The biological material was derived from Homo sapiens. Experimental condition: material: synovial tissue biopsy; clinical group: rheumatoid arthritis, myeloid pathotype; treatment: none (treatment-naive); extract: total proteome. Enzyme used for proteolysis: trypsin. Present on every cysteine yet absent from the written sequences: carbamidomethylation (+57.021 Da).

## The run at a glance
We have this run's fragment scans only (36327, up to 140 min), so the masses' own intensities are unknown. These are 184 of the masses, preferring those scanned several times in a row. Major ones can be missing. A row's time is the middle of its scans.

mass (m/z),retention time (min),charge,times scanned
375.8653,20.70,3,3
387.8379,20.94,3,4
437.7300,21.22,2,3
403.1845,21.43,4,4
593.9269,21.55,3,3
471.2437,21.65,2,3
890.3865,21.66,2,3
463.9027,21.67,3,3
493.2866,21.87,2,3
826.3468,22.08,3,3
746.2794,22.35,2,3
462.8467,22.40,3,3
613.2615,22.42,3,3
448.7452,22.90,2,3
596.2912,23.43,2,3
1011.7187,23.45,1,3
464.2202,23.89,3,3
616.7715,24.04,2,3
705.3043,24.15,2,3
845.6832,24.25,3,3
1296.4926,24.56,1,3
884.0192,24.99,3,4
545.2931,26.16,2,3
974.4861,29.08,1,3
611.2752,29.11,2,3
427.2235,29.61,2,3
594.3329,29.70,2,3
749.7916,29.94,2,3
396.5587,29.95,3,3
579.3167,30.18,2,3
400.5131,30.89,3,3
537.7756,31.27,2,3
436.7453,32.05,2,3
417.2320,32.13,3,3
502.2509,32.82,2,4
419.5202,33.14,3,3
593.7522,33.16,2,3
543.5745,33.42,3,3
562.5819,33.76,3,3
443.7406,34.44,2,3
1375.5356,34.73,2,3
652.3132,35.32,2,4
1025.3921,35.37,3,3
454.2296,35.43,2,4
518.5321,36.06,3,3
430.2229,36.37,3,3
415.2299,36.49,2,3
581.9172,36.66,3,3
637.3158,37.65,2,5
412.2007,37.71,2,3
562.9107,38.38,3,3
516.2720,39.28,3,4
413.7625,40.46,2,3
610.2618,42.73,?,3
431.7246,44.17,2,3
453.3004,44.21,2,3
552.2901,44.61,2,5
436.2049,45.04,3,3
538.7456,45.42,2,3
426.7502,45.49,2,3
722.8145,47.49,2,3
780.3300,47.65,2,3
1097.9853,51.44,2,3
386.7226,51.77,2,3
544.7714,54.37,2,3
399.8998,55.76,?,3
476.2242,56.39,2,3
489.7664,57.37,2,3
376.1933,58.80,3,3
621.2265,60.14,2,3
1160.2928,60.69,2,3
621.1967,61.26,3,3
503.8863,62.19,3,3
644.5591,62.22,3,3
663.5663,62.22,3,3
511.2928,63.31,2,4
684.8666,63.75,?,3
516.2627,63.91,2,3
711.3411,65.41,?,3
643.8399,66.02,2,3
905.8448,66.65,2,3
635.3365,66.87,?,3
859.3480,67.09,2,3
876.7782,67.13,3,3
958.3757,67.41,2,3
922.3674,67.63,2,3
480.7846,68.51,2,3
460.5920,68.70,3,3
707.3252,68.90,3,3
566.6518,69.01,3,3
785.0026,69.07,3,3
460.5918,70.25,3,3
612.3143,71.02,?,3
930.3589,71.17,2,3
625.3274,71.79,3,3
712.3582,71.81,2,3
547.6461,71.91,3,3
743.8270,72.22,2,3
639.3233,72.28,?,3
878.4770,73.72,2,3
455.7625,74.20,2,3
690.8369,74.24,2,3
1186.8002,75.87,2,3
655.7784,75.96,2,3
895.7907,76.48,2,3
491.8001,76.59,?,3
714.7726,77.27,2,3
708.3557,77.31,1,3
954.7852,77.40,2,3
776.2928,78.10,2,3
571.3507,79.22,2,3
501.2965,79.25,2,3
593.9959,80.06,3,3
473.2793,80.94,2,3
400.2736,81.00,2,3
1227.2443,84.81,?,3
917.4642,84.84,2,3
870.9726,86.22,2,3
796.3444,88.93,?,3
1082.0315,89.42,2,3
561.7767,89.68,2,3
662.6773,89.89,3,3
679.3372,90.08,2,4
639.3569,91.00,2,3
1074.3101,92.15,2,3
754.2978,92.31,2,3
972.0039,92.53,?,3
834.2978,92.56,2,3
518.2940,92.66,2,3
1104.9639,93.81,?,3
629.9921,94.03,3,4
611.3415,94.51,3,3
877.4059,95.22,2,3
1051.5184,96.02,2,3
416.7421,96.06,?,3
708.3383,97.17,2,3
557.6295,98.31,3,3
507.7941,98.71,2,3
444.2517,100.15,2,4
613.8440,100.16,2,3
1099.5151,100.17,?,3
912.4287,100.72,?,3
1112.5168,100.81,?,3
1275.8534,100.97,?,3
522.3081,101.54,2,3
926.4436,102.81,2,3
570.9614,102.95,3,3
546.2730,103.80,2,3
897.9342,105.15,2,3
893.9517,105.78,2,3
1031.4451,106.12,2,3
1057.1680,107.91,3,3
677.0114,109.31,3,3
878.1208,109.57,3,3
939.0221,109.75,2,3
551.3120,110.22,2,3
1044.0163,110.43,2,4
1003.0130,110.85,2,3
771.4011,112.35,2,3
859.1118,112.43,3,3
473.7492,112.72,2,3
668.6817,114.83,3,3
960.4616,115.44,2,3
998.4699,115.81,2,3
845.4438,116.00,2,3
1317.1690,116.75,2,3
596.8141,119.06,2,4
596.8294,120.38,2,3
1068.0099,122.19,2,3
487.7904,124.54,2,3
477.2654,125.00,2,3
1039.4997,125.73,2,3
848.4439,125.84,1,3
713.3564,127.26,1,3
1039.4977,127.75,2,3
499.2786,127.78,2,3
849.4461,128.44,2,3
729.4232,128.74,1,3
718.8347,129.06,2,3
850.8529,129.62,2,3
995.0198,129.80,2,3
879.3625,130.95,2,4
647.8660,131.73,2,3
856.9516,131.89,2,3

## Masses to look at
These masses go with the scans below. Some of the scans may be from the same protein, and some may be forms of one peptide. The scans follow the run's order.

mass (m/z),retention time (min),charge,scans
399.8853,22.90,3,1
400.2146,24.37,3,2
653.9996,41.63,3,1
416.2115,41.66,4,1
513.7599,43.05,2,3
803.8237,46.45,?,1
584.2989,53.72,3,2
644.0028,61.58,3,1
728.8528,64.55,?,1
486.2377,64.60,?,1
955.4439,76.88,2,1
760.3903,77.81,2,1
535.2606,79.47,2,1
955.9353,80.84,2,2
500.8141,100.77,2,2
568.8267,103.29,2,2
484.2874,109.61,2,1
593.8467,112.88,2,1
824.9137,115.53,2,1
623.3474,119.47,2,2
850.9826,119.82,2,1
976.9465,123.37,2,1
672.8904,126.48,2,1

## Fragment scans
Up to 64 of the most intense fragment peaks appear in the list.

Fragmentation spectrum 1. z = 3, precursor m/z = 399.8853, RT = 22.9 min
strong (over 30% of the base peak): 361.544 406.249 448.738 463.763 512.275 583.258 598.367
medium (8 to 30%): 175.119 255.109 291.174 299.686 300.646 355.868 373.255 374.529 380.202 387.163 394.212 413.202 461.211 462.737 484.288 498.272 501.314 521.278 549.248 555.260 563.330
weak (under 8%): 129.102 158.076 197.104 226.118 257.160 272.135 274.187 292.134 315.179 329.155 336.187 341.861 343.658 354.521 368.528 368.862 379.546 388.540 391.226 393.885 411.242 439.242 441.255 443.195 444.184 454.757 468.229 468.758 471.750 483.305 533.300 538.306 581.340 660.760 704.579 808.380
Assignment: DRDGRPQVVR
Confidence: 99%
Source protein: Tenascin-X (TNXB, P22105)
Peak labels: 175.119 [y1], 226.118 [internal PQ], 255.109 [b2-17], 257.160 [y2-17], 272.135 [b2], 274.187 [y2], 291.174 [y5-17^2+], 292.134 [b5-17^2+], 299.686 [y5^2+], 300.646 [b5^2+], 329.155 [internal RDG], 361.544 [y9^3+], 373.255 [y3], 387.163 [b3], 393.885 [precursor-18^3+], 394.212 [precursor-17^3+], 406.249 [y7^2+], 413.202 [b7^2+], 439.242 [internal GRPQ], 444.184 [b4], 454.757 [y8-18^2+], 462.737 [b8^2+], 463.763 [y8^2+], 483.305 [y4-18], 484.288 [y4-17], 501.314 [y4], 512.275 [b9^2+], 533.300 [y9-17^2+], 581.340 [y5-17], 583.258 [b5-17], 598.367 [y5]

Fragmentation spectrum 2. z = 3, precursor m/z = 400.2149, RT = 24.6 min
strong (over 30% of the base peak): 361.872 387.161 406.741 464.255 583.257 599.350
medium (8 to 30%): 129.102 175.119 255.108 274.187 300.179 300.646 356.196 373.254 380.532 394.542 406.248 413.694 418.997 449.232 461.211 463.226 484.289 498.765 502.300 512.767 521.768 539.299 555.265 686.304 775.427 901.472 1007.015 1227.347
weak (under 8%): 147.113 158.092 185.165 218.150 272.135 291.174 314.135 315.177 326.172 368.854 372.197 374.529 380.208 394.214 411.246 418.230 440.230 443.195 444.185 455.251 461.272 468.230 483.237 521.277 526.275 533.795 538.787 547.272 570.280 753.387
Against scan 1, this peptide measures about 0.99 Da heavier. Recurring here: scan 1's b2, b3, b4, b5^2+, y1, y2 and y3. Shifted by that mass, divided by the ion's charge: scan 1's b7^2+ to 413.694, b8^2+ to 463.226, b9^2+ to 512.767, y4 to 502.300, y5 to 599.350.
Assignment: DRDGRPQ(deam)VVR
Confidence: 98%
Source protein: Tenascin-X (TNXB, P22105)
Peak labels: 158.092 [y1-17], 175.119 [y1], 255.108 [b2-17], 272.135 [b2], 274.187 [y2], 300.179 [y5^2+], 300.646 [b5^2+], 326.172 [internal PQ(deam)V], 361.872 [y9^3+], 373.254 [y3], 387.161 [b3], 394.214 [precursor-18^3+], 394.542 [precursor-17^3+], 406.741 [y7^2+], 413.694 [b7^2+], 444.185 [b4], 455.251 [y8-18^2+], 463.226 [b8^2+], 464.255 [y8^2+], 484.289 [y4-18], 502.300 [y4], 512.767 [b9^2+], 533.795 [y9-17^2+], 583.257 [b5-17], 599.350 [y5]

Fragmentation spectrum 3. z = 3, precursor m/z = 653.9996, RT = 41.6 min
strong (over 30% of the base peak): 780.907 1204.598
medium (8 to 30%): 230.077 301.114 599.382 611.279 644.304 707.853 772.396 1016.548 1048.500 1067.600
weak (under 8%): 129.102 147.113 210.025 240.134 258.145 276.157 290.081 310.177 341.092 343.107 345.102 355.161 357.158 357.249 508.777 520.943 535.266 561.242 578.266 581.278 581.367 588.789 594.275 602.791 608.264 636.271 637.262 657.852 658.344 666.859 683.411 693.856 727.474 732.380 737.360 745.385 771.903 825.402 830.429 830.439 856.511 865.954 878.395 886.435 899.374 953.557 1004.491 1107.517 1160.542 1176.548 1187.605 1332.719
Assignment: DNAVPMQHNNRPTQPLK
Confidence: 99%
Source protein: Carbonic anhydrase 1 (CA1, P00915)
Peak labels: 129.102 [y1-18], 147.113 [y1], 230.077 [b2], 301.114 [b3], 357.158 [internal PMQ], 357.249 [y3], 561.242 [b10^2+], 608.264 [internal PMQHN], 657.852 [y11-18^2+], 658.344 [y11-17^2+], 666.859 [y11^2+], 683.411 [y6], 732.380 [y12^2+], 771.903 [y13-18^2+], 772.396 [y13-17^2+], 780.907 [y13^2+], 830.439 [y14^2+], 865.954 [y15^2+], 953.557 [y8], 1067.600 [y9], 1332.719 [y11]

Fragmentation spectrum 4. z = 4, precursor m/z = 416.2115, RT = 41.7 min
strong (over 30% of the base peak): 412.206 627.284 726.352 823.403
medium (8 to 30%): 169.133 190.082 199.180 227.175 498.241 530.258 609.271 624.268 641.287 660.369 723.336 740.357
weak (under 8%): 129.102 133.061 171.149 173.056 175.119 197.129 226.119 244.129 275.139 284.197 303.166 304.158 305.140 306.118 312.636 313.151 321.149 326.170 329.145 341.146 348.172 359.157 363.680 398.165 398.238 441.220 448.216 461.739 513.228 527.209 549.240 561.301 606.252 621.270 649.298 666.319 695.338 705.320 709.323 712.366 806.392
Assignment: DKDGPQVVPVEGHER
Confidence: 99%
Source protein: Tenascin-X (TNXB, P22105)
Peak labels: 169.133 [internal VP-28], 173.056 [internal DG], 175.119 [y1], 197.129 [internal VP], 226.119 [b2-18], 244.129 [b2], 275.139 [y7^3+], 304.158 [y2], 305.140 [y5-18^2+], 312.636 [b6-17^2+], 321.149 [b6^2+], 326.170 [internal PVE], 341.146 [b3-18], 359.157 [b3], 363.680 [y6^2+], 398.165 [b4-18], 412.206 [y7^2+], 441.220 [y3], 461.739 [y8^2+], 498.241 [y4], 513.228 [b5], 609.271 [y5-18], 624.268 [b6-17], 627.284 [y5], 641.287 [b6], 649.298 [internal PVEGHE], 709.323 [y6-17], 712.366 [a7], 723.336 [b7-17], 726.352 [y6], 740.357 [b7], 823.403 [y7]

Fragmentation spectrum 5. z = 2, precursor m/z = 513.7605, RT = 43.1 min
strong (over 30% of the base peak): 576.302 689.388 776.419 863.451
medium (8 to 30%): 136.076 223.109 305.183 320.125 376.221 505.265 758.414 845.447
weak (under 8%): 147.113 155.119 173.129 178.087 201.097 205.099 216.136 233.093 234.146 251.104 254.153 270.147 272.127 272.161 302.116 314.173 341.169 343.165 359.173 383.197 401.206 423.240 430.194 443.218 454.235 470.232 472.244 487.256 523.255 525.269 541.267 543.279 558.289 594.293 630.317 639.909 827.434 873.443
Assignment: YSSLAEAASK
Confidence: 99%
Source protein: Carbonic anhydrase 1 (CA1, P00915)
Peak labels: 136.076 [imm(Y)], 147.113 [y1], 216.136 [y2-18], 223.109 [a2], 233.093 [b2-18], 234.146 [y2], 251.104 [b2], 254.153 [internal SLA-18], 272.127 [internal AEA], 272.161 [internal SLA], 305.183 [y3], 314.173 [internal LAE], 320.125 [b3-18], 343.165 [internal AEAA], 376.221 [y4], 401.206 [internal SLAE], 487.256 [y5-18], 505.265 [y5], 558.289 [y6-18], 576.302 [y6], 689.388 [y7], 758.414 [y8-18], 776.419 [y8], 845.447 [y9-18], 863.451 [y9]

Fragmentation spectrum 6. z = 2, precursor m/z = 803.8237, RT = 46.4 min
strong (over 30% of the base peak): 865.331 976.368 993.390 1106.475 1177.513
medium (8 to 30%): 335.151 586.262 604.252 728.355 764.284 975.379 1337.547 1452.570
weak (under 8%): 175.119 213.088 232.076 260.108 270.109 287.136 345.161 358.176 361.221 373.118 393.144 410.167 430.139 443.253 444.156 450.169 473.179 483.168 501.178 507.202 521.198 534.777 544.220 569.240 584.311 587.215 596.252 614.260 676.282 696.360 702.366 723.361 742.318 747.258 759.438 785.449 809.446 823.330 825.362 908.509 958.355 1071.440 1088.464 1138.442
Assignment: GPDCAIQTCPGDCR
Confidence: 99%
Source protein: Tenascin-X (TNXB, P22105)
Peak labels: 175.119 [y1], 213.088 [internal PD], 232.076 [internal CA], 270.109 [b3], 335.151 [y2], 345.161 [internal CAI], 373.118 [internal PDC], 430.139 [b4], 444.156 [internal PDCA], 473.179 [a5], 483.168 [b5-18], 501.178 [b5], 507.202 [y4], 596.252 [b6-18], 604.252 [y5], 614.260 [b6], 742.318 [b7], 747.258 [y6-17], 764.284 [y6], 825.362 [b8-18], 865.331 [y7], 975.379 [y8-18], 976.368 [y8-17], 993.390 [y8], 1088.464 [y9-18], 1106.475 [y9], 1177.513 [y10], 1337.547 [y11], 1452.570 [y12]

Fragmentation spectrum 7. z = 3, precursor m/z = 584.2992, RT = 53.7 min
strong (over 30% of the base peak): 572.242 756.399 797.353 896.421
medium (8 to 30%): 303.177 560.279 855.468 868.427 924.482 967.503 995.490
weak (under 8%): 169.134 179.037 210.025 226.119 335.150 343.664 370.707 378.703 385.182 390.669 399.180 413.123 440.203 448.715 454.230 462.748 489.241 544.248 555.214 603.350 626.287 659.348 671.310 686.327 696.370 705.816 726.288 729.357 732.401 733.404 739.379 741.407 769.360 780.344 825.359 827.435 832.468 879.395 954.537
Assignment: DRDGQPQVVPVAADQR
Confidence: 99%
Source protein: Tenascin-X (TNXB, P22105)
Peak labels: 226.119 [internal QP], 303.177 [y2], 335.150 [b6^2+], 378.703 [y7^2+], 390.669 [b7-17^2+], 399.180 [b7^2+], 440.203 [b8-17^2+], 448.715 [b8^2+], 454.230 [internal PVAAD], 489.241 [y4], 544.248 [a5], 555.214 [b5-17], 560.279 [y5], 572.242 [b5], 659.348 [y6], 739.379 [y7-17], 756.399 [y7], 769.360 [a7], 797.353 [b7], 855.468 [y8], 868.427 [a8], 879.395 [b8-17], 896.421 [b8], 954.537 [y9], 995.490 [b9]

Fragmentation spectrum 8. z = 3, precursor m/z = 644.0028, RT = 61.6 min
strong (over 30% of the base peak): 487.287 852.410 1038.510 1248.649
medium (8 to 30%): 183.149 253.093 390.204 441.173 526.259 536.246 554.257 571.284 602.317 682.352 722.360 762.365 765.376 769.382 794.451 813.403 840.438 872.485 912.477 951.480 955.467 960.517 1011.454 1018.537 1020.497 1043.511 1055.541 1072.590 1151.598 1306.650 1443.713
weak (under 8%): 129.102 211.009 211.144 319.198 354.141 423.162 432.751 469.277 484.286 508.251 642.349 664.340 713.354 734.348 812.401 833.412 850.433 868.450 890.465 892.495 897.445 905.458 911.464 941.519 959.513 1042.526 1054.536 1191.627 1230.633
Assignment: HDTSLKPISVSYN(deam)PATAK
Confidence: 99%
Source protein: Carbonic anhydrase 1 (CA1, P00915)
Peak labels: 129.102 [y1-18], 183.149 [internal PI-28], 211.144 [internal PI], 253.093 [b2], 319.198 [y3], 354.141 [b3], 390.204 [b7^2+], 423.162 [b4-18], 441.173 [b4], 469.277 [y5-18], 487.287 [y5], 526.259 [a5], 536.246 [b5-18], 554.257 [b5], 602.317 [y6], 664.340 [b6-18], 682.352 [b6], 713.354 [b13-18^2+], 722.360 [b13^2+], 765.376 [y7], 852.410 [y8], 892.495 [b8], 951.480 [y9], 1020.497 [y10-18], 1038.510 [y10], 1151.598 [y11], 1230.633 [y12-18], 1248.649 [y12], 1443.713 [b13]

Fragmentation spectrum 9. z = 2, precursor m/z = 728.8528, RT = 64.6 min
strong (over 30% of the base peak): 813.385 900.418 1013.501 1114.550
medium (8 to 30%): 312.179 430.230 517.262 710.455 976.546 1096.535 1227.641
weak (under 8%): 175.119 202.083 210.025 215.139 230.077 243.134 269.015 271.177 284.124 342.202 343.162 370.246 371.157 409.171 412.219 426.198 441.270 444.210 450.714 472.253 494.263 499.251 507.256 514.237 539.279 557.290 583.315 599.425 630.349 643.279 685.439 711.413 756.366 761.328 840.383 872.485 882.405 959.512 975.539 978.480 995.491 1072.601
Assignment: NDITLSGLESDHR
Confidence: 99%
Source protein: Tenascin-X (TNXB, P22105)
Peak labels: 175.119 [y1], 202.083 [a2], 215.139 [internal IT], 230.077 [b2], 243.134 [internal LE], 312.179 [y2], 343.162 [b3], 426.198 [b4-18], 444.210 [b4], 450.714 [y8^2+], 507.256 [y9^2+], 514.237 [y4], 539.279 [b5-18], 557.290 [b5], 643.279 [y5], 756.366 [y6], 813.385 [y7], 882.405 [y8-18], 900.418 [y8], 995.491 [y9-18], 1013.501 [y9], 1096.535 [y10-18], 1114.550 [y10], 1227.641 [y11]

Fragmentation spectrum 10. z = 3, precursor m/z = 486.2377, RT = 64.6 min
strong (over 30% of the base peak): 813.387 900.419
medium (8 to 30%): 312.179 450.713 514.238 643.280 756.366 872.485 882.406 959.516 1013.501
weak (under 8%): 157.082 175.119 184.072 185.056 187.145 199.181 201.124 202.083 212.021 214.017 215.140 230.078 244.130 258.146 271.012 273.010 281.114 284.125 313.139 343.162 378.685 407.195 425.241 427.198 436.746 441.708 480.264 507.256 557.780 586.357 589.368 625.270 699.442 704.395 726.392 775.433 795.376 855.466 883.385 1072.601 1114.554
Same neutral mass as scan 9, at another charge and at about the same time. Recurring here: scan 9's y5, y6, y7, y8, y8^2+, y9, y9^2+ and y10.
Assignment: NDITLSGLESDHR
Confidence: 99%
Source protein: Tenascin-X (TNXB, P22105)
Peak labels: 175.119 [y1], 187.145 [internal IT-28], 201.124 [internal LS], 202.083 [a2], 215.140 [internal IT], 230.078 [b2], 258.146 [internal LSG], 312.179 [y2], 313.139 [y5-18^2+], 343.162 [b3], 378.685 [y6^2+], 407.195 [y7^2+], 441.708 [y8-18^2+], 450.713 [y8^2+], 507.256 [y9^2+], 514.238 [y4], 557.780 [y10^2+], 625.270 [y5-18], 643.280 [y5], 756.366 [y6], 795.376 [y7-18], 813.387 [y7], 882.406 [y8-18], 883.385 [y8-17], 900.419 [y8], 1013.501 [y9], 1114.554 [y10]

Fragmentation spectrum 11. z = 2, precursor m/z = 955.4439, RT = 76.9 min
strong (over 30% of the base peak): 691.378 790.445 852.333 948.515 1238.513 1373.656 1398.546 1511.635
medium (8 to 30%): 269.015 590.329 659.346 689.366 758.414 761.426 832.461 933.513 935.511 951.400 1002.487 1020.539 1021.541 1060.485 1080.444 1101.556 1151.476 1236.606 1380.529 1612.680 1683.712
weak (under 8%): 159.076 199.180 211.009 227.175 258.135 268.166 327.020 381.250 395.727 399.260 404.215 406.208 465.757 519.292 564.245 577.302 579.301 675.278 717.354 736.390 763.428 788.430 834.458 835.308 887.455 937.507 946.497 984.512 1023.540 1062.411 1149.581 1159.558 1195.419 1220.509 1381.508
Assignment: LLATLCSAEVCQCAEGK
Confidence: 99%
Source protein: Complement C4-A (C4A, P0C0L4) (or a close relative)
Peak labels: 159.076 [internal SA], 199.180 [a2], 227.175 [b2], 381.250 [b4-18], 399.260 [b4], 404.215 [y4], 564.245 [y5], 675.278 [y6-17], 835.308 [y7-17], 852.333 [y7], 951.400 [y8], 1080.444 [y9], 1151.476 [y10], 1220.509 [y11-18], 1238.513 [y11], 1380.529 [y12-18], 1381.508 [y12-17], 1398.546 [y12], 1511.635 [y13], 1612.680 [y14], 1683.712 [y15]

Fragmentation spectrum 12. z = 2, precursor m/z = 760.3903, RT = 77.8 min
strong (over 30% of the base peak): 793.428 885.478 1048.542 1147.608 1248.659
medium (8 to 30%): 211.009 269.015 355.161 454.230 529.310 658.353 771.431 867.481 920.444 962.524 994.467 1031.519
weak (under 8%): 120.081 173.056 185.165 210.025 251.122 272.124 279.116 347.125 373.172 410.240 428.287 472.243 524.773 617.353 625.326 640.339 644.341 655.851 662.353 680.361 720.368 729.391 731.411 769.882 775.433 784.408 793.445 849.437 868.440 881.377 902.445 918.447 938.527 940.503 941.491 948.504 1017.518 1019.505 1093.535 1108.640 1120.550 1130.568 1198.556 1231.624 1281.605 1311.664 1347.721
Assignment: (carb)-EVTVYNLEPERK
Confidence: 90%
Source protein: Tenascin-X (TNXB, P22105)
Peak labels: 173.056 [b1], 272.124 [b2], 355.161 [b3-18], 373.172 [b3], 454.230 [b4-18], 472.243 [b4], 524.773 [y8^2+], 529.310 [y4], 640.339 [y5-18], 658.353 [y5], 771.431 [y6], 885.478 [y7], 1031.519 [y8-17], 1048.542 [y8], 1147.608 [y9], 1231.624 [y10-17], 1248.659 [y10], 1347.721 [y11]

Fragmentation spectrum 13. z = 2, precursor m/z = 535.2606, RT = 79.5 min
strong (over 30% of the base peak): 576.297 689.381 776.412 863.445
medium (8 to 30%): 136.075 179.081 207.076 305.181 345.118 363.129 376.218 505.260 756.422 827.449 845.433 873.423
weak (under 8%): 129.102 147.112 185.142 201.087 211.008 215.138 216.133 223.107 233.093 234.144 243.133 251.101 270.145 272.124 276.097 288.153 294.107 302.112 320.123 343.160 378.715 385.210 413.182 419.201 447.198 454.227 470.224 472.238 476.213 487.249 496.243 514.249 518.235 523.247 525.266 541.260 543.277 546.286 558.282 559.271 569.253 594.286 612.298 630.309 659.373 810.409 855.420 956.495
Against scan 5, this peptide measures about 43.00 Da heavier. The peaks in common include scan 5's y2, y3, y4, y5, y6, y7, y8 and y9. Shifted by that mass: that scan's b2 to 294.107.
Assignment: (carb)-YSSLAEAASK
Confidence: 85%
Source protein: Carbonic anhydrase 1 (CA1, P00915)
Peak labels: 129.102 [y1-18], 136.075 [imm(Y)], 147.112 [y1], 179.081 [a1], 201.087 [internal AE], 207.076 [b1], 216.133 [y2-18], 234.144 [y2], 272.124 [internal AEA], 276.097 [b2-18], 288.153 [y3-17], 294.107 [b2], 305.181 [y3], 343.160 [internal AEAA], 363.129 [b3-18], 376.218 [y4], 385.210 [internal LAEA], 476.213 [b4-18], 487.249 [y5-18], 505.260 [y5], 558.282 [y6-18], 559.271 [y6-17], 576.297 [y6], 689.381 [y7], 776.412 [y8], 845.433 [y9-18], 863.445 [y9]

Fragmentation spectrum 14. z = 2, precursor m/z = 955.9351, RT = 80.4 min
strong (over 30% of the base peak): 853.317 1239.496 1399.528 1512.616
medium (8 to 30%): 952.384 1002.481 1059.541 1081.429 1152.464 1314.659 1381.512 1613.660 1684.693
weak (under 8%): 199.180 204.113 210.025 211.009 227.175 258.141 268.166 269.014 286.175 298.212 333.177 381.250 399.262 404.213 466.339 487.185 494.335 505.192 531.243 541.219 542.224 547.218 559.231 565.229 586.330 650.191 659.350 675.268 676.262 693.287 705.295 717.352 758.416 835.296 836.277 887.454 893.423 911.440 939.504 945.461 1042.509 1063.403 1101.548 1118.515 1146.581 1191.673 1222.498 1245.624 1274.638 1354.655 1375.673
Relative to scan 11, this peptide measures about 0.98 Da heavier. Recurring here: that scan's b2, b4 and y4. Shifted by that mass: that scan's y7 to 853.317, y8 to 952.384, y9 to 1081.429, y10 to 1152.464, y11 to 1239.496.
Assignment: LLATLCSAEVCQ(deam)CAEGK
Confidence: 75%
Source protein: Complement C4-A (C4A, P0C0L4) (or a close relative), if the peptide is right
Peak labels: 199.180 [a2], 227.175 [b2], 268.166 [internal LAT-18], 286.175 [internal LAT], 298.212 [b3], 333.177 [y3], 381.250 [b4-18], 399.262 [b4], 404.213 [y4], 494.335 [b5-18], 541.219 [y9^2+], 547.218 [y5-17], 676.262 [y6-17], 693.287 [y6], 853.317 [y7], 952.384 [y8], 1081.429 [y9], 1152.464 [y10], 1239.496 [y11], 1381.512 [y12-18], 1399.528 [y12], 1512.616 [y13], 1613.660 [y14], 1684.693 [y15]

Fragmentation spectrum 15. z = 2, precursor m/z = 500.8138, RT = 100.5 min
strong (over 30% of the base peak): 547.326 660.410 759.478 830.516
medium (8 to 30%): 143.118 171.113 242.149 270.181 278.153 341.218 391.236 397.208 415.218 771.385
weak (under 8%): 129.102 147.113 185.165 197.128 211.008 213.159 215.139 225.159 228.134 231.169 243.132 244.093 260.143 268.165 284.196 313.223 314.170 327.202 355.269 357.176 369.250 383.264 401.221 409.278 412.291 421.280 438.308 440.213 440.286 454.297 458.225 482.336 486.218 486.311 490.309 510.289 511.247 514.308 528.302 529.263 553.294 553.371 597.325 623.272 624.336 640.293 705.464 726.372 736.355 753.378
Assignment: GLAVIGVLMK
Confidence: 99%
Source protein: Carbonic anhydrase 1 (CA1, P00915)
Peak labels: 129.102 [y1-18], 143.118 [a2], 147.113 [y1], 171.113 [b2], 185.165 [internal VI-28], 213.159 [internal VI], 242.149 [b3], 260.143 [y2-18], 270.181 [internal VIG], 278.153 [y2], 284.196 [internal LAV], 313.223 [a4], 341.218 [b4], 369.250 [internal VIGV], 383.264 [internal IGVL], 391.236 [y3], 401.221 [internal GVLM], 454.297 [b5], 490.309 [y4], 547.326 [y5], 660.410 [y6], 705.464 [b8-18], 759.478 [y7], 830.516 [y8]

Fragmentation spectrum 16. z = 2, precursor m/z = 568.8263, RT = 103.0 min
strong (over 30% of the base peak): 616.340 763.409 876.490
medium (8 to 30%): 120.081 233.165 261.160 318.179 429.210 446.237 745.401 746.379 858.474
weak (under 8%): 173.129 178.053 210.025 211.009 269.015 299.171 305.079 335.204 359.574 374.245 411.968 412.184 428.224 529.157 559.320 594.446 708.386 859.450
Assignment: FLLFGLQNGK
Confidence: 99%
Source protein: Tenascin-X (TNXB, P22105)
Peak labels: 120.081 [imm(F)], 233.165 [a2], 261.160 [b2], 299.171 [internal GLQ], 318.179 [y3], 374.245 [b3], 428.224 [y4-18], 429.210 [y4-17], 446.237 [y4], 559.320 [y5], 616.340 [y6], 746.379 [y7-17], 763.409 [y7], 876.490 [y8]

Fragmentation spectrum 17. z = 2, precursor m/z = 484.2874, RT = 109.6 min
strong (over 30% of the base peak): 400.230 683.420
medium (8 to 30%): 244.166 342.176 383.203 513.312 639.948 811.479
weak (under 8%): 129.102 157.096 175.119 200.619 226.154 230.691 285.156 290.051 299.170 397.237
Assignment: (carb)-LQGLIPGAR
Confidence: 90%
Source protein: Tenascin-X (TNXB, P22105)
Peak labels: 129.102 [a1], 157.096 [b1], 175.119 [y1], 200.619 [y4^2+], 285.156 [b2], 299.170 [internal QGL], 342.176 [b3], 383.203 [y4-17], 400.230 [y4], 513.312 [y5], 683.420 [y7], 811.479 [y8]

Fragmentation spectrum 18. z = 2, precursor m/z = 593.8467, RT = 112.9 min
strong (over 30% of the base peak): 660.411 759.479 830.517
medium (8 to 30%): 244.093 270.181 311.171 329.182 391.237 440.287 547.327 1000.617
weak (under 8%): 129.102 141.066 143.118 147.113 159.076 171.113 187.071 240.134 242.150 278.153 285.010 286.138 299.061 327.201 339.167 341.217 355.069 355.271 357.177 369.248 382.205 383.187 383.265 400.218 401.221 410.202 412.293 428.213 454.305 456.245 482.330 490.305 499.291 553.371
Relative to scan 15, the neutral mass is about 186.07 Da heavier. The peaks in common include scan 15's y1, y2, y3, y4, y5, y6, y7 and y8. Shifted by that mass: that scan's b2 to 357.177 (b4 here), b3 to 428.213 (b5 here).
Assignment: ADGLAVIGVLMK
Confidence: 99%
Source protein: Carbonic anhydrase 1 (CA1, P00915)
Peak labels: 129.102 [y1-18], 143.118 [internal GL-28], 147.113 [y1], 159.076 [a2], 171.113 [internal GL], 187.071 [b2], 242.150 [internal GLA], 244.093 [b3], 270.181 [internal VIG], 278.153 [y2], 286.138 [internal DGL], 329.182 [a4], 339.167 [b4-18], 341.217 [internal GLAV], 357.177 [b4], 369.248 [internal VIGV], 383.265 [internal IGVL], 391.237 [y3], 400.218 [a5], 401.221 [internal GVLM], 410.202 [b5-18], 428.213 [b5], 490.305 [y4], 547.327 [y5], 660.411 [y6], 759.479 [y7], 830.517 [y8], 1000.617 [y10]

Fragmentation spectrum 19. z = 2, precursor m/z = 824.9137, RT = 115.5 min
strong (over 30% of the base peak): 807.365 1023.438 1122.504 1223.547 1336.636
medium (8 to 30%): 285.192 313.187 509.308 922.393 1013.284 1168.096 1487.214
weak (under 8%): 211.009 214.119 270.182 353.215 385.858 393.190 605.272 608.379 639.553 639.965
Assignment: (carb)-LGVLTVTDTTPDSMR
Confidence: 80%
Source protein: Tenascin-X (TNXB, P22105) (or a close relative), if the peptide is right
Peak labels: 214.119 [b2], 270.182 [internal GVL], 285.192 [a3], 313.187 [b3], 393.190 [y3], 509.308 [b5-18], 605.272 [y5], 608.379 [b6-18], 807.365 [y7], 922.393 [y8], 1023.438 [y9], 1122.504 [y10], 1223.547 [y11], 1336.636 [y12]

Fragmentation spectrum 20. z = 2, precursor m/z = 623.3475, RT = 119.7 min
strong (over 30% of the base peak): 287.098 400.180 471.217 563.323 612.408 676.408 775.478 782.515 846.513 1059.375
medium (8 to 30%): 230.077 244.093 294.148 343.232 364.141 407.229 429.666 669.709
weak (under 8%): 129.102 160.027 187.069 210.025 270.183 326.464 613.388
Assignment: (carb)-ADGLAVIGVLM(ox)K
Confidence: 90%
Source protein: Carbonic anhydrase 1 (CA1, P00915)
Peak labels: 129.102 [y1-18], 230.077 [b2], 270.183 [internal VIG], 287.098 [b3], 294.148 [y2], 343.232 [y3-64], 400.180 [b4], 407.229 [y3], 471.217 [b5], 563.323 [y5], 612.408 [y6-64], 676.408 [y6], 775.478 [y7], 782.515 [y8-64], 846.513 [y8]

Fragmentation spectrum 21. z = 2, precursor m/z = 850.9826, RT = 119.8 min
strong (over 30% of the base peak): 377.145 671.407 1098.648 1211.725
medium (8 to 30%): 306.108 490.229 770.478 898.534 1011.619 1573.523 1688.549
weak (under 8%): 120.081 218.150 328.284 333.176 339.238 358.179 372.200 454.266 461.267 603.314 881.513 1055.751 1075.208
Assignment: (carb)-DFALLSLQVPLKDAK
Confidence: 80%
Source protein: Complement C4-A (C4A, P0C0L4) (or a close relative), if the peptide is right
Peak labels: 120.081 [imm(F)], 218.150 [y2], 306.108 [b2], 333.176 [y3], 339.238 [internal PLK], 377.145 [b3], 454.266 [internal PLKD], 461.267 [y4], 490.229 [b4], 603.314 [b5], 671.407 [y6], 770.478 [y7], 881.513 [y8-17], 898.534 [y8], 1011.619 [y9], 1098.648 [y10], 1211.725 [y11]

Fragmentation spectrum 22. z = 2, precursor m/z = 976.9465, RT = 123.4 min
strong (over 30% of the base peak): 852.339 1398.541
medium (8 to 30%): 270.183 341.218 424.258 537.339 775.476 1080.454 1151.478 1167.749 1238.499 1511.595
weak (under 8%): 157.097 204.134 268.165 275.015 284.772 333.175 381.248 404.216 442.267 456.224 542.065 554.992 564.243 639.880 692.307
Against scan 11, this peptide measures about 43.01 Da heavier. Recurring here: scan 11's y4, y5, y7, y9, y10, y11 and y12. Moved by the same mass: scan 11's b2 to 270.183, b4 to 442.267.
Assignment: (carb)-LLATLCSAEVCQCAEGK
Confidence: 85%
Source protein: Complement C4-A (C4A, P0C0L4) (or a close relative)
Peak labels: 157.097 [b1], 204.134 [y2], 270.183 [b2], 333.175 [y3], 341.218 [b3], 404.216 [y4], 424.258 [b4-18], 442.267 [b4], 537.339 [b5-18], 564.243 [y5], 692.307 [y6], 852.339 [y7], 1080.454 [y9], 1151.478 [y10], 1238.499 [y11], 1398.541 [y12]

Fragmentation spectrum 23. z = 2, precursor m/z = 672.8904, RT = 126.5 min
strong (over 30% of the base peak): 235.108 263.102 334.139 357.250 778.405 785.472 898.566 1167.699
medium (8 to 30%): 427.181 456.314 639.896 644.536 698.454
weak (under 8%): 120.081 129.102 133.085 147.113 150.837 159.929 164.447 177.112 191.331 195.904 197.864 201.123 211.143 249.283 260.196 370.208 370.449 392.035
Assignment: DFALLSLQ(deam)VPLK
Confidence: 95%
Source protein: Complement C4-A (C4A, P0C0L4) (or a close relative)
Peak labels: 120.081 [imm(F)], 129.102 [y1-18], 147.113 [y1], 201.123 [internal LS], 211.143 [internal PL], 235.108 [a2], 260.196 [y2], 263.102 [b2], 334.139 [b3], 357.250 [y3], 456.314 [y4], 698.454 [y6], 785.472 [y7], 898.566 [y8]

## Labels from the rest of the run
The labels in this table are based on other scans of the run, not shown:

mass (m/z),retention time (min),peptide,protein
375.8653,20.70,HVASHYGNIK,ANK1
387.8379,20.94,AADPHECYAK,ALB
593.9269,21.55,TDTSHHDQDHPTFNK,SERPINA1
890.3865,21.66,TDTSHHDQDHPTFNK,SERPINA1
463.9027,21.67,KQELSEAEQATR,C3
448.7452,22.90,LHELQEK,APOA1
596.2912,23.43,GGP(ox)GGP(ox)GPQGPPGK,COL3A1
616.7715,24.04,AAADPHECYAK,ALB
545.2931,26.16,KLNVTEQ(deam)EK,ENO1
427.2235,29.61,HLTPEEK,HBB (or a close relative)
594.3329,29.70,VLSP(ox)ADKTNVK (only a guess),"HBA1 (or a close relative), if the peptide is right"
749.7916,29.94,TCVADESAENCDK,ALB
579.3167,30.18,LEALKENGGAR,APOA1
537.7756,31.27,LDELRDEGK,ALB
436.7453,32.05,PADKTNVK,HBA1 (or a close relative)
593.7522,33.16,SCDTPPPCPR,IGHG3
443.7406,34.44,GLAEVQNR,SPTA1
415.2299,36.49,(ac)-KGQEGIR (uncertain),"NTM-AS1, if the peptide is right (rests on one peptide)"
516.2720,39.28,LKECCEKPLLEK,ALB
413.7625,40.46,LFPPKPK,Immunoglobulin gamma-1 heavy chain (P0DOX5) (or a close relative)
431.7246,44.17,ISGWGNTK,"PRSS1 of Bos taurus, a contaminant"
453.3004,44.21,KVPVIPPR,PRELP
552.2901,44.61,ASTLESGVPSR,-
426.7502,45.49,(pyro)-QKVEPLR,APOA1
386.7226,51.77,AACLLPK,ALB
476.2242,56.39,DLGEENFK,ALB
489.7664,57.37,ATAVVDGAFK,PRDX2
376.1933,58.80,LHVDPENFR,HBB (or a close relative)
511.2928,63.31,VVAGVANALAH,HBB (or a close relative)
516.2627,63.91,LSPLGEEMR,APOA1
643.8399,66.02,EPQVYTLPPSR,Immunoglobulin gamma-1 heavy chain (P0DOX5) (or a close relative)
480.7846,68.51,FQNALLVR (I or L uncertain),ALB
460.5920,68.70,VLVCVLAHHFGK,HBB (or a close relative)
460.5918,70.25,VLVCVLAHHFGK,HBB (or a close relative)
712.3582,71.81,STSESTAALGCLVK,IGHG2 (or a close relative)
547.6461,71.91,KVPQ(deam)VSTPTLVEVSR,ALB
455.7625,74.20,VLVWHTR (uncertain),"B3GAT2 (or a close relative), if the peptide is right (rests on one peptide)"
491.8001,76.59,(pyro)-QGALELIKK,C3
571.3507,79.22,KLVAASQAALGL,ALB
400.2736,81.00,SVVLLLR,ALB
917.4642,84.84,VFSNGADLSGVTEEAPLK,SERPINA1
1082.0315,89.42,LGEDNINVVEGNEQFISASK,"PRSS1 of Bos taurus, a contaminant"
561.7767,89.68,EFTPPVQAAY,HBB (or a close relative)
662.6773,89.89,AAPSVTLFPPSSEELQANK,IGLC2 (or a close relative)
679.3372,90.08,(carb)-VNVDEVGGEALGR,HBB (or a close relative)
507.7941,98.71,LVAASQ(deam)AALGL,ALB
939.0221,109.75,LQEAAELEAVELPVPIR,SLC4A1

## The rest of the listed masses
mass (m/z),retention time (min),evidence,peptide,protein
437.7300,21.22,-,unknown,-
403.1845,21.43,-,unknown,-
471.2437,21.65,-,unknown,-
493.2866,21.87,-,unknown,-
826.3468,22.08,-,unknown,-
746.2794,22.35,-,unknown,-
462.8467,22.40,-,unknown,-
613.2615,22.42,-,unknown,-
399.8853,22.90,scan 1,DRDGRPQVVR,TNXB
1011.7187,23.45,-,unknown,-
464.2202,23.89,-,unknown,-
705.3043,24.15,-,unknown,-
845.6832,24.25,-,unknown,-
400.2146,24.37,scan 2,DRDGRPQ(deam)VVR,TNXB
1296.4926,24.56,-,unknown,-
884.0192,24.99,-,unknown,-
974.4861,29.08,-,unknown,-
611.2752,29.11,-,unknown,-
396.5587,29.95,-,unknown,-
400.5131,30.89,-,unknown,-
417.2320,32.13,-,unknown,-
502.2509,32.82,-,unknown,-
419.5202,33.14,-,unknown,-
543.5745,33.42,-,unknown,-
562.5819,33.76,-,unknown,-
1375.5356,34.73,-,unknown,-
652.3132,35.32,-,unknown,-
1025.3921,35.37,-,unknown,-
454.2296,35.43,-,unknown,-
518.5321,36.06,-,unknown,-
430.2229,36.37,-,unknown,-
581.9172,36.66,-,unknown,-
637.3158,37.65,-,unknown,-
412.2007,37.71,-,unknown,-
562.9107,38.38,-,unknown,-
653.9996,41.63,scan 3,DNAVPMQHNNRPTQPLK,CA1
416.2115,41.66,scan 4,DKDGPQVVPVEGHER,TNXB
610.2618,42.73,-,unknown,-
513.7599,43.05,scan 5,YSSLAEAASK,CA1
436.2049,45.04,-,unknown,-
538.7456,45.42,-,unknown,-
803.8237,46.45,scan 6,GPDCAIQTCPGDCR,TNXB
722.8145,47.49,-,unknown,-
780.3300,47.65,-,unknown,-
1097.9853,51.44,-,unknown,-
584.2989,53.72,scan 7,DRDGQPQVVPVAADQR,TNXB
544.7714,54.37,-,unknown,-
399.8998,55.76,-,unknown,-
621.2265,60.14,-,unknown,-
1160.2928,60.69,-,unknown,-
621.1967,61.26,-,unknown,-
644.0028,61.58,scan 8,HDTSLKPISVSYN(deam)PATAK,CA1
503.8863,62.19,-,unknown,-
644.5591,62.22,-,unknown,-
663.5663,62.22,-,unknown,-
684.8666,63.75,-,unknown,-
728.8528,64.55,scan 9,NDITLSGLESDHR,TNXB
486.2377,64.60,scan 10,NDITLSGLESDHR,TNXB
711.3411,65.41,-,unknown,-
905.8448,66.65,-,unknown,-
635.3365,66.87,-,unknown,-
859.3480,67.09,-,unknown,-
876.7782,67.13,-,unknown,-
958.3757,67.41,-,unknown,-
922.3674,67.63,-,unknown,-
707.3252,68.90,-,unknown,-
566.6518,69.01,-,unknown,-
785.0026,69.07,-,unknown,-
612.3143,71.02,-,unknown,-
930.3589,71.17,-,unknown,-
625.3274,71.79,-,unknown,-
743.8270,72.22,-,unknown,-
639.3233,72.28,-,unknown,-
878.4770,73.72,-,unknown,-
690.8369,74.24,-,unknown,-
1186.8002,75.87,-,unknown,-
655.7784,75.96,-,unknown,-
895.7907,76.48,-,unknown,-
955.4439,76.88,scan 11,LLATLCSAEVCQCAEGK,C4A (or a close relative)
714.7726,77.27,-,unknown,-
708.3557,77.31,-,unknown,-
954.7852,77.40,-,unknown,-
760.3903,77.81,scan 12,(carb)-EVTVYNLEPERK,TNXB
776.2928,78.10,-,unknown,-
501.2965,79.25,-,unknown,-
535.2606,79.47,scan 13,(carb)-YSSLAEAASK,CA1
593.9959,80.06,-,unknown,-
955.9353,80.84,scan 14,LLATLCSAEVCQ(deam)CAEGK (uncertain),"C4A (or a close relative), if the peptide is right"
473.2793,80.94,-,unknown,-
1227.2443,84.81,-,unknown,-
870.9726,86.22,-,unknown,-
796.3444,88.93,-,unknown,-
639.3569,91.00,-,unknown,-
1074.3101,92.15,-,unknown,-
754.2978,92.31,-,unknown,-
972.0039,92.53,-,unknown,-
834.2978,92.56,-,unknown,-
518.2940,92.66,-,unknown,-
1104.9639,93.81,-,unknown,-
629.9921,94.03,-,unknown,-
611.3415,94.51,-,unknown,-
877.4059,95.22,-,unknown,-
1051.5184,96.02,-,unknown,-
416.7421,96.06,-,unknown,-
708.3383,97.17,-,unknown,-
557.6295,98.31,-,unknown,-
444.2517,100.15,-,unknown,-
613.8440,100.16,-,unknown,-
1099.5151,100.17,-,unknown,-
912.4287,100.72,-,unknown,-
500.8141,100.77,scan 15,GLAVIGVLMK,CA1
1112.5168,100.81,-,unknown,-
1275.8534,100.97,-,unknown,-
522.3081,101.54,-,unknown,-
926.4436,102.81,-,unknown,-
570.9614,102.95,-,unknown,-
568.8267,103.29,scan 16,FLLFGLQNGK,TNXB
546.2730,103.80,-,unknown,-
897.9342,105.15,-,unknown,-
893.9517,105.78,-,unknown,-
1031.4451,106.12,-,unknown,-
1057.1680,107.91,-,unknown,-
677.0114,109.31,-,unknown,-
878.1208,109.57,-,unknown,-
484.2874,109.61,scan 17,(carb)-LQGLIPGAR,TNXB
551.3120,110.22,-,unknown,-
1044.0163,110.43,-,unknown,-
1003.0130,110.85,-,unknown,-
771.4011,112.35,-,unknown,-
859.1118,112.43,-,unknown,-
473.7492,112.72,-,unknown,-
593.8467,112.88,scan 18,ADGLAVIGVLMK,CA1
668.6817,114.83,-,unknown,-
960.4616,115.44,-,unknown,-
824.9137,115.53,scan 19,(carb)-LGVLTVTDTTPDSMR (uncertain),"TNXB (or a close relative), if the peptide is right"
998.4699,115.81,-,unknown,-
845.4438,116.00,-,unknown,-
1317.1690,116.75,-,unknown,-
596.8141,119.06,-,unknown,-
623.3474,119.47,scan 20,(carb)-ADGLAVIGVLM(ox)K,CA1
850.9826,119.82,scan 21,(carb)-DFALLSLQVPLKDAK (uncertain),"C4A (or a close relative), if the peptide is right"
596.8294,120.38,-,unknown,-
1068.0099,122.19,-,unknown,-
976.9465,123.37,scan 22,(carb)-LLATLCSAEVCQCAEGK,C4A (or a close relative)
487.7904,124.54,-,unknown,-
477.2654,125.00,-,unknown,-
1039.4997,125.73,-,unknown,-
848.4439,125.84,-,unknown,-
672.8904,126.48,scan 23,DFALLSLQ(deam)VPLK,C4A (or a close relative)
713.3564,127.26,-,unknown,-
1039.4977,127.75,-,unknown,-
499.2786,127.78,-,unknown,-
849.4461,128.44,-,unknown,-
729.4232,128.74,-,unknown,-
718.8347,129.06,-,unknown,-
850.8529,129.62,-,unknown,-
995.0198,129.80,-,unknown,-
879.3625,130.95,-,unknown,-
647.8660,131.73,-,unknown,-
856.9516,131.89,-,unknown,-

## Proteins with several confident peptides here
- Scans 1, 2, 4, 6, 7, 9, 10, 12, 16 and 17: 8 peptides of Tenascin-X (TNXB, P22105). These scans cover residues 711-724, 1526-1537, 1613-1628, 1710-1724, 1932-1944, 2131-2140, 3328-3337 and 3812-3820 of its 4244 residues. Scan 19 may belong here too.
- Scans 3, 5, 8, 13, 15, 18 and 20: 5 peptides of Carbonic anhydrase 1 (CA1, P00915). These scans cover residues 41-58, 129-150 and 237-253 of its 261 residues.
- Scans 11, 22 and 23: 2 peptides of Complement C4-A (C4A, P0C0L4). These scans cover residues 81-92 and 1578-1594 of its 1744 residues. Each could also come from a close relative. Scans 14 and 21 may belong here too.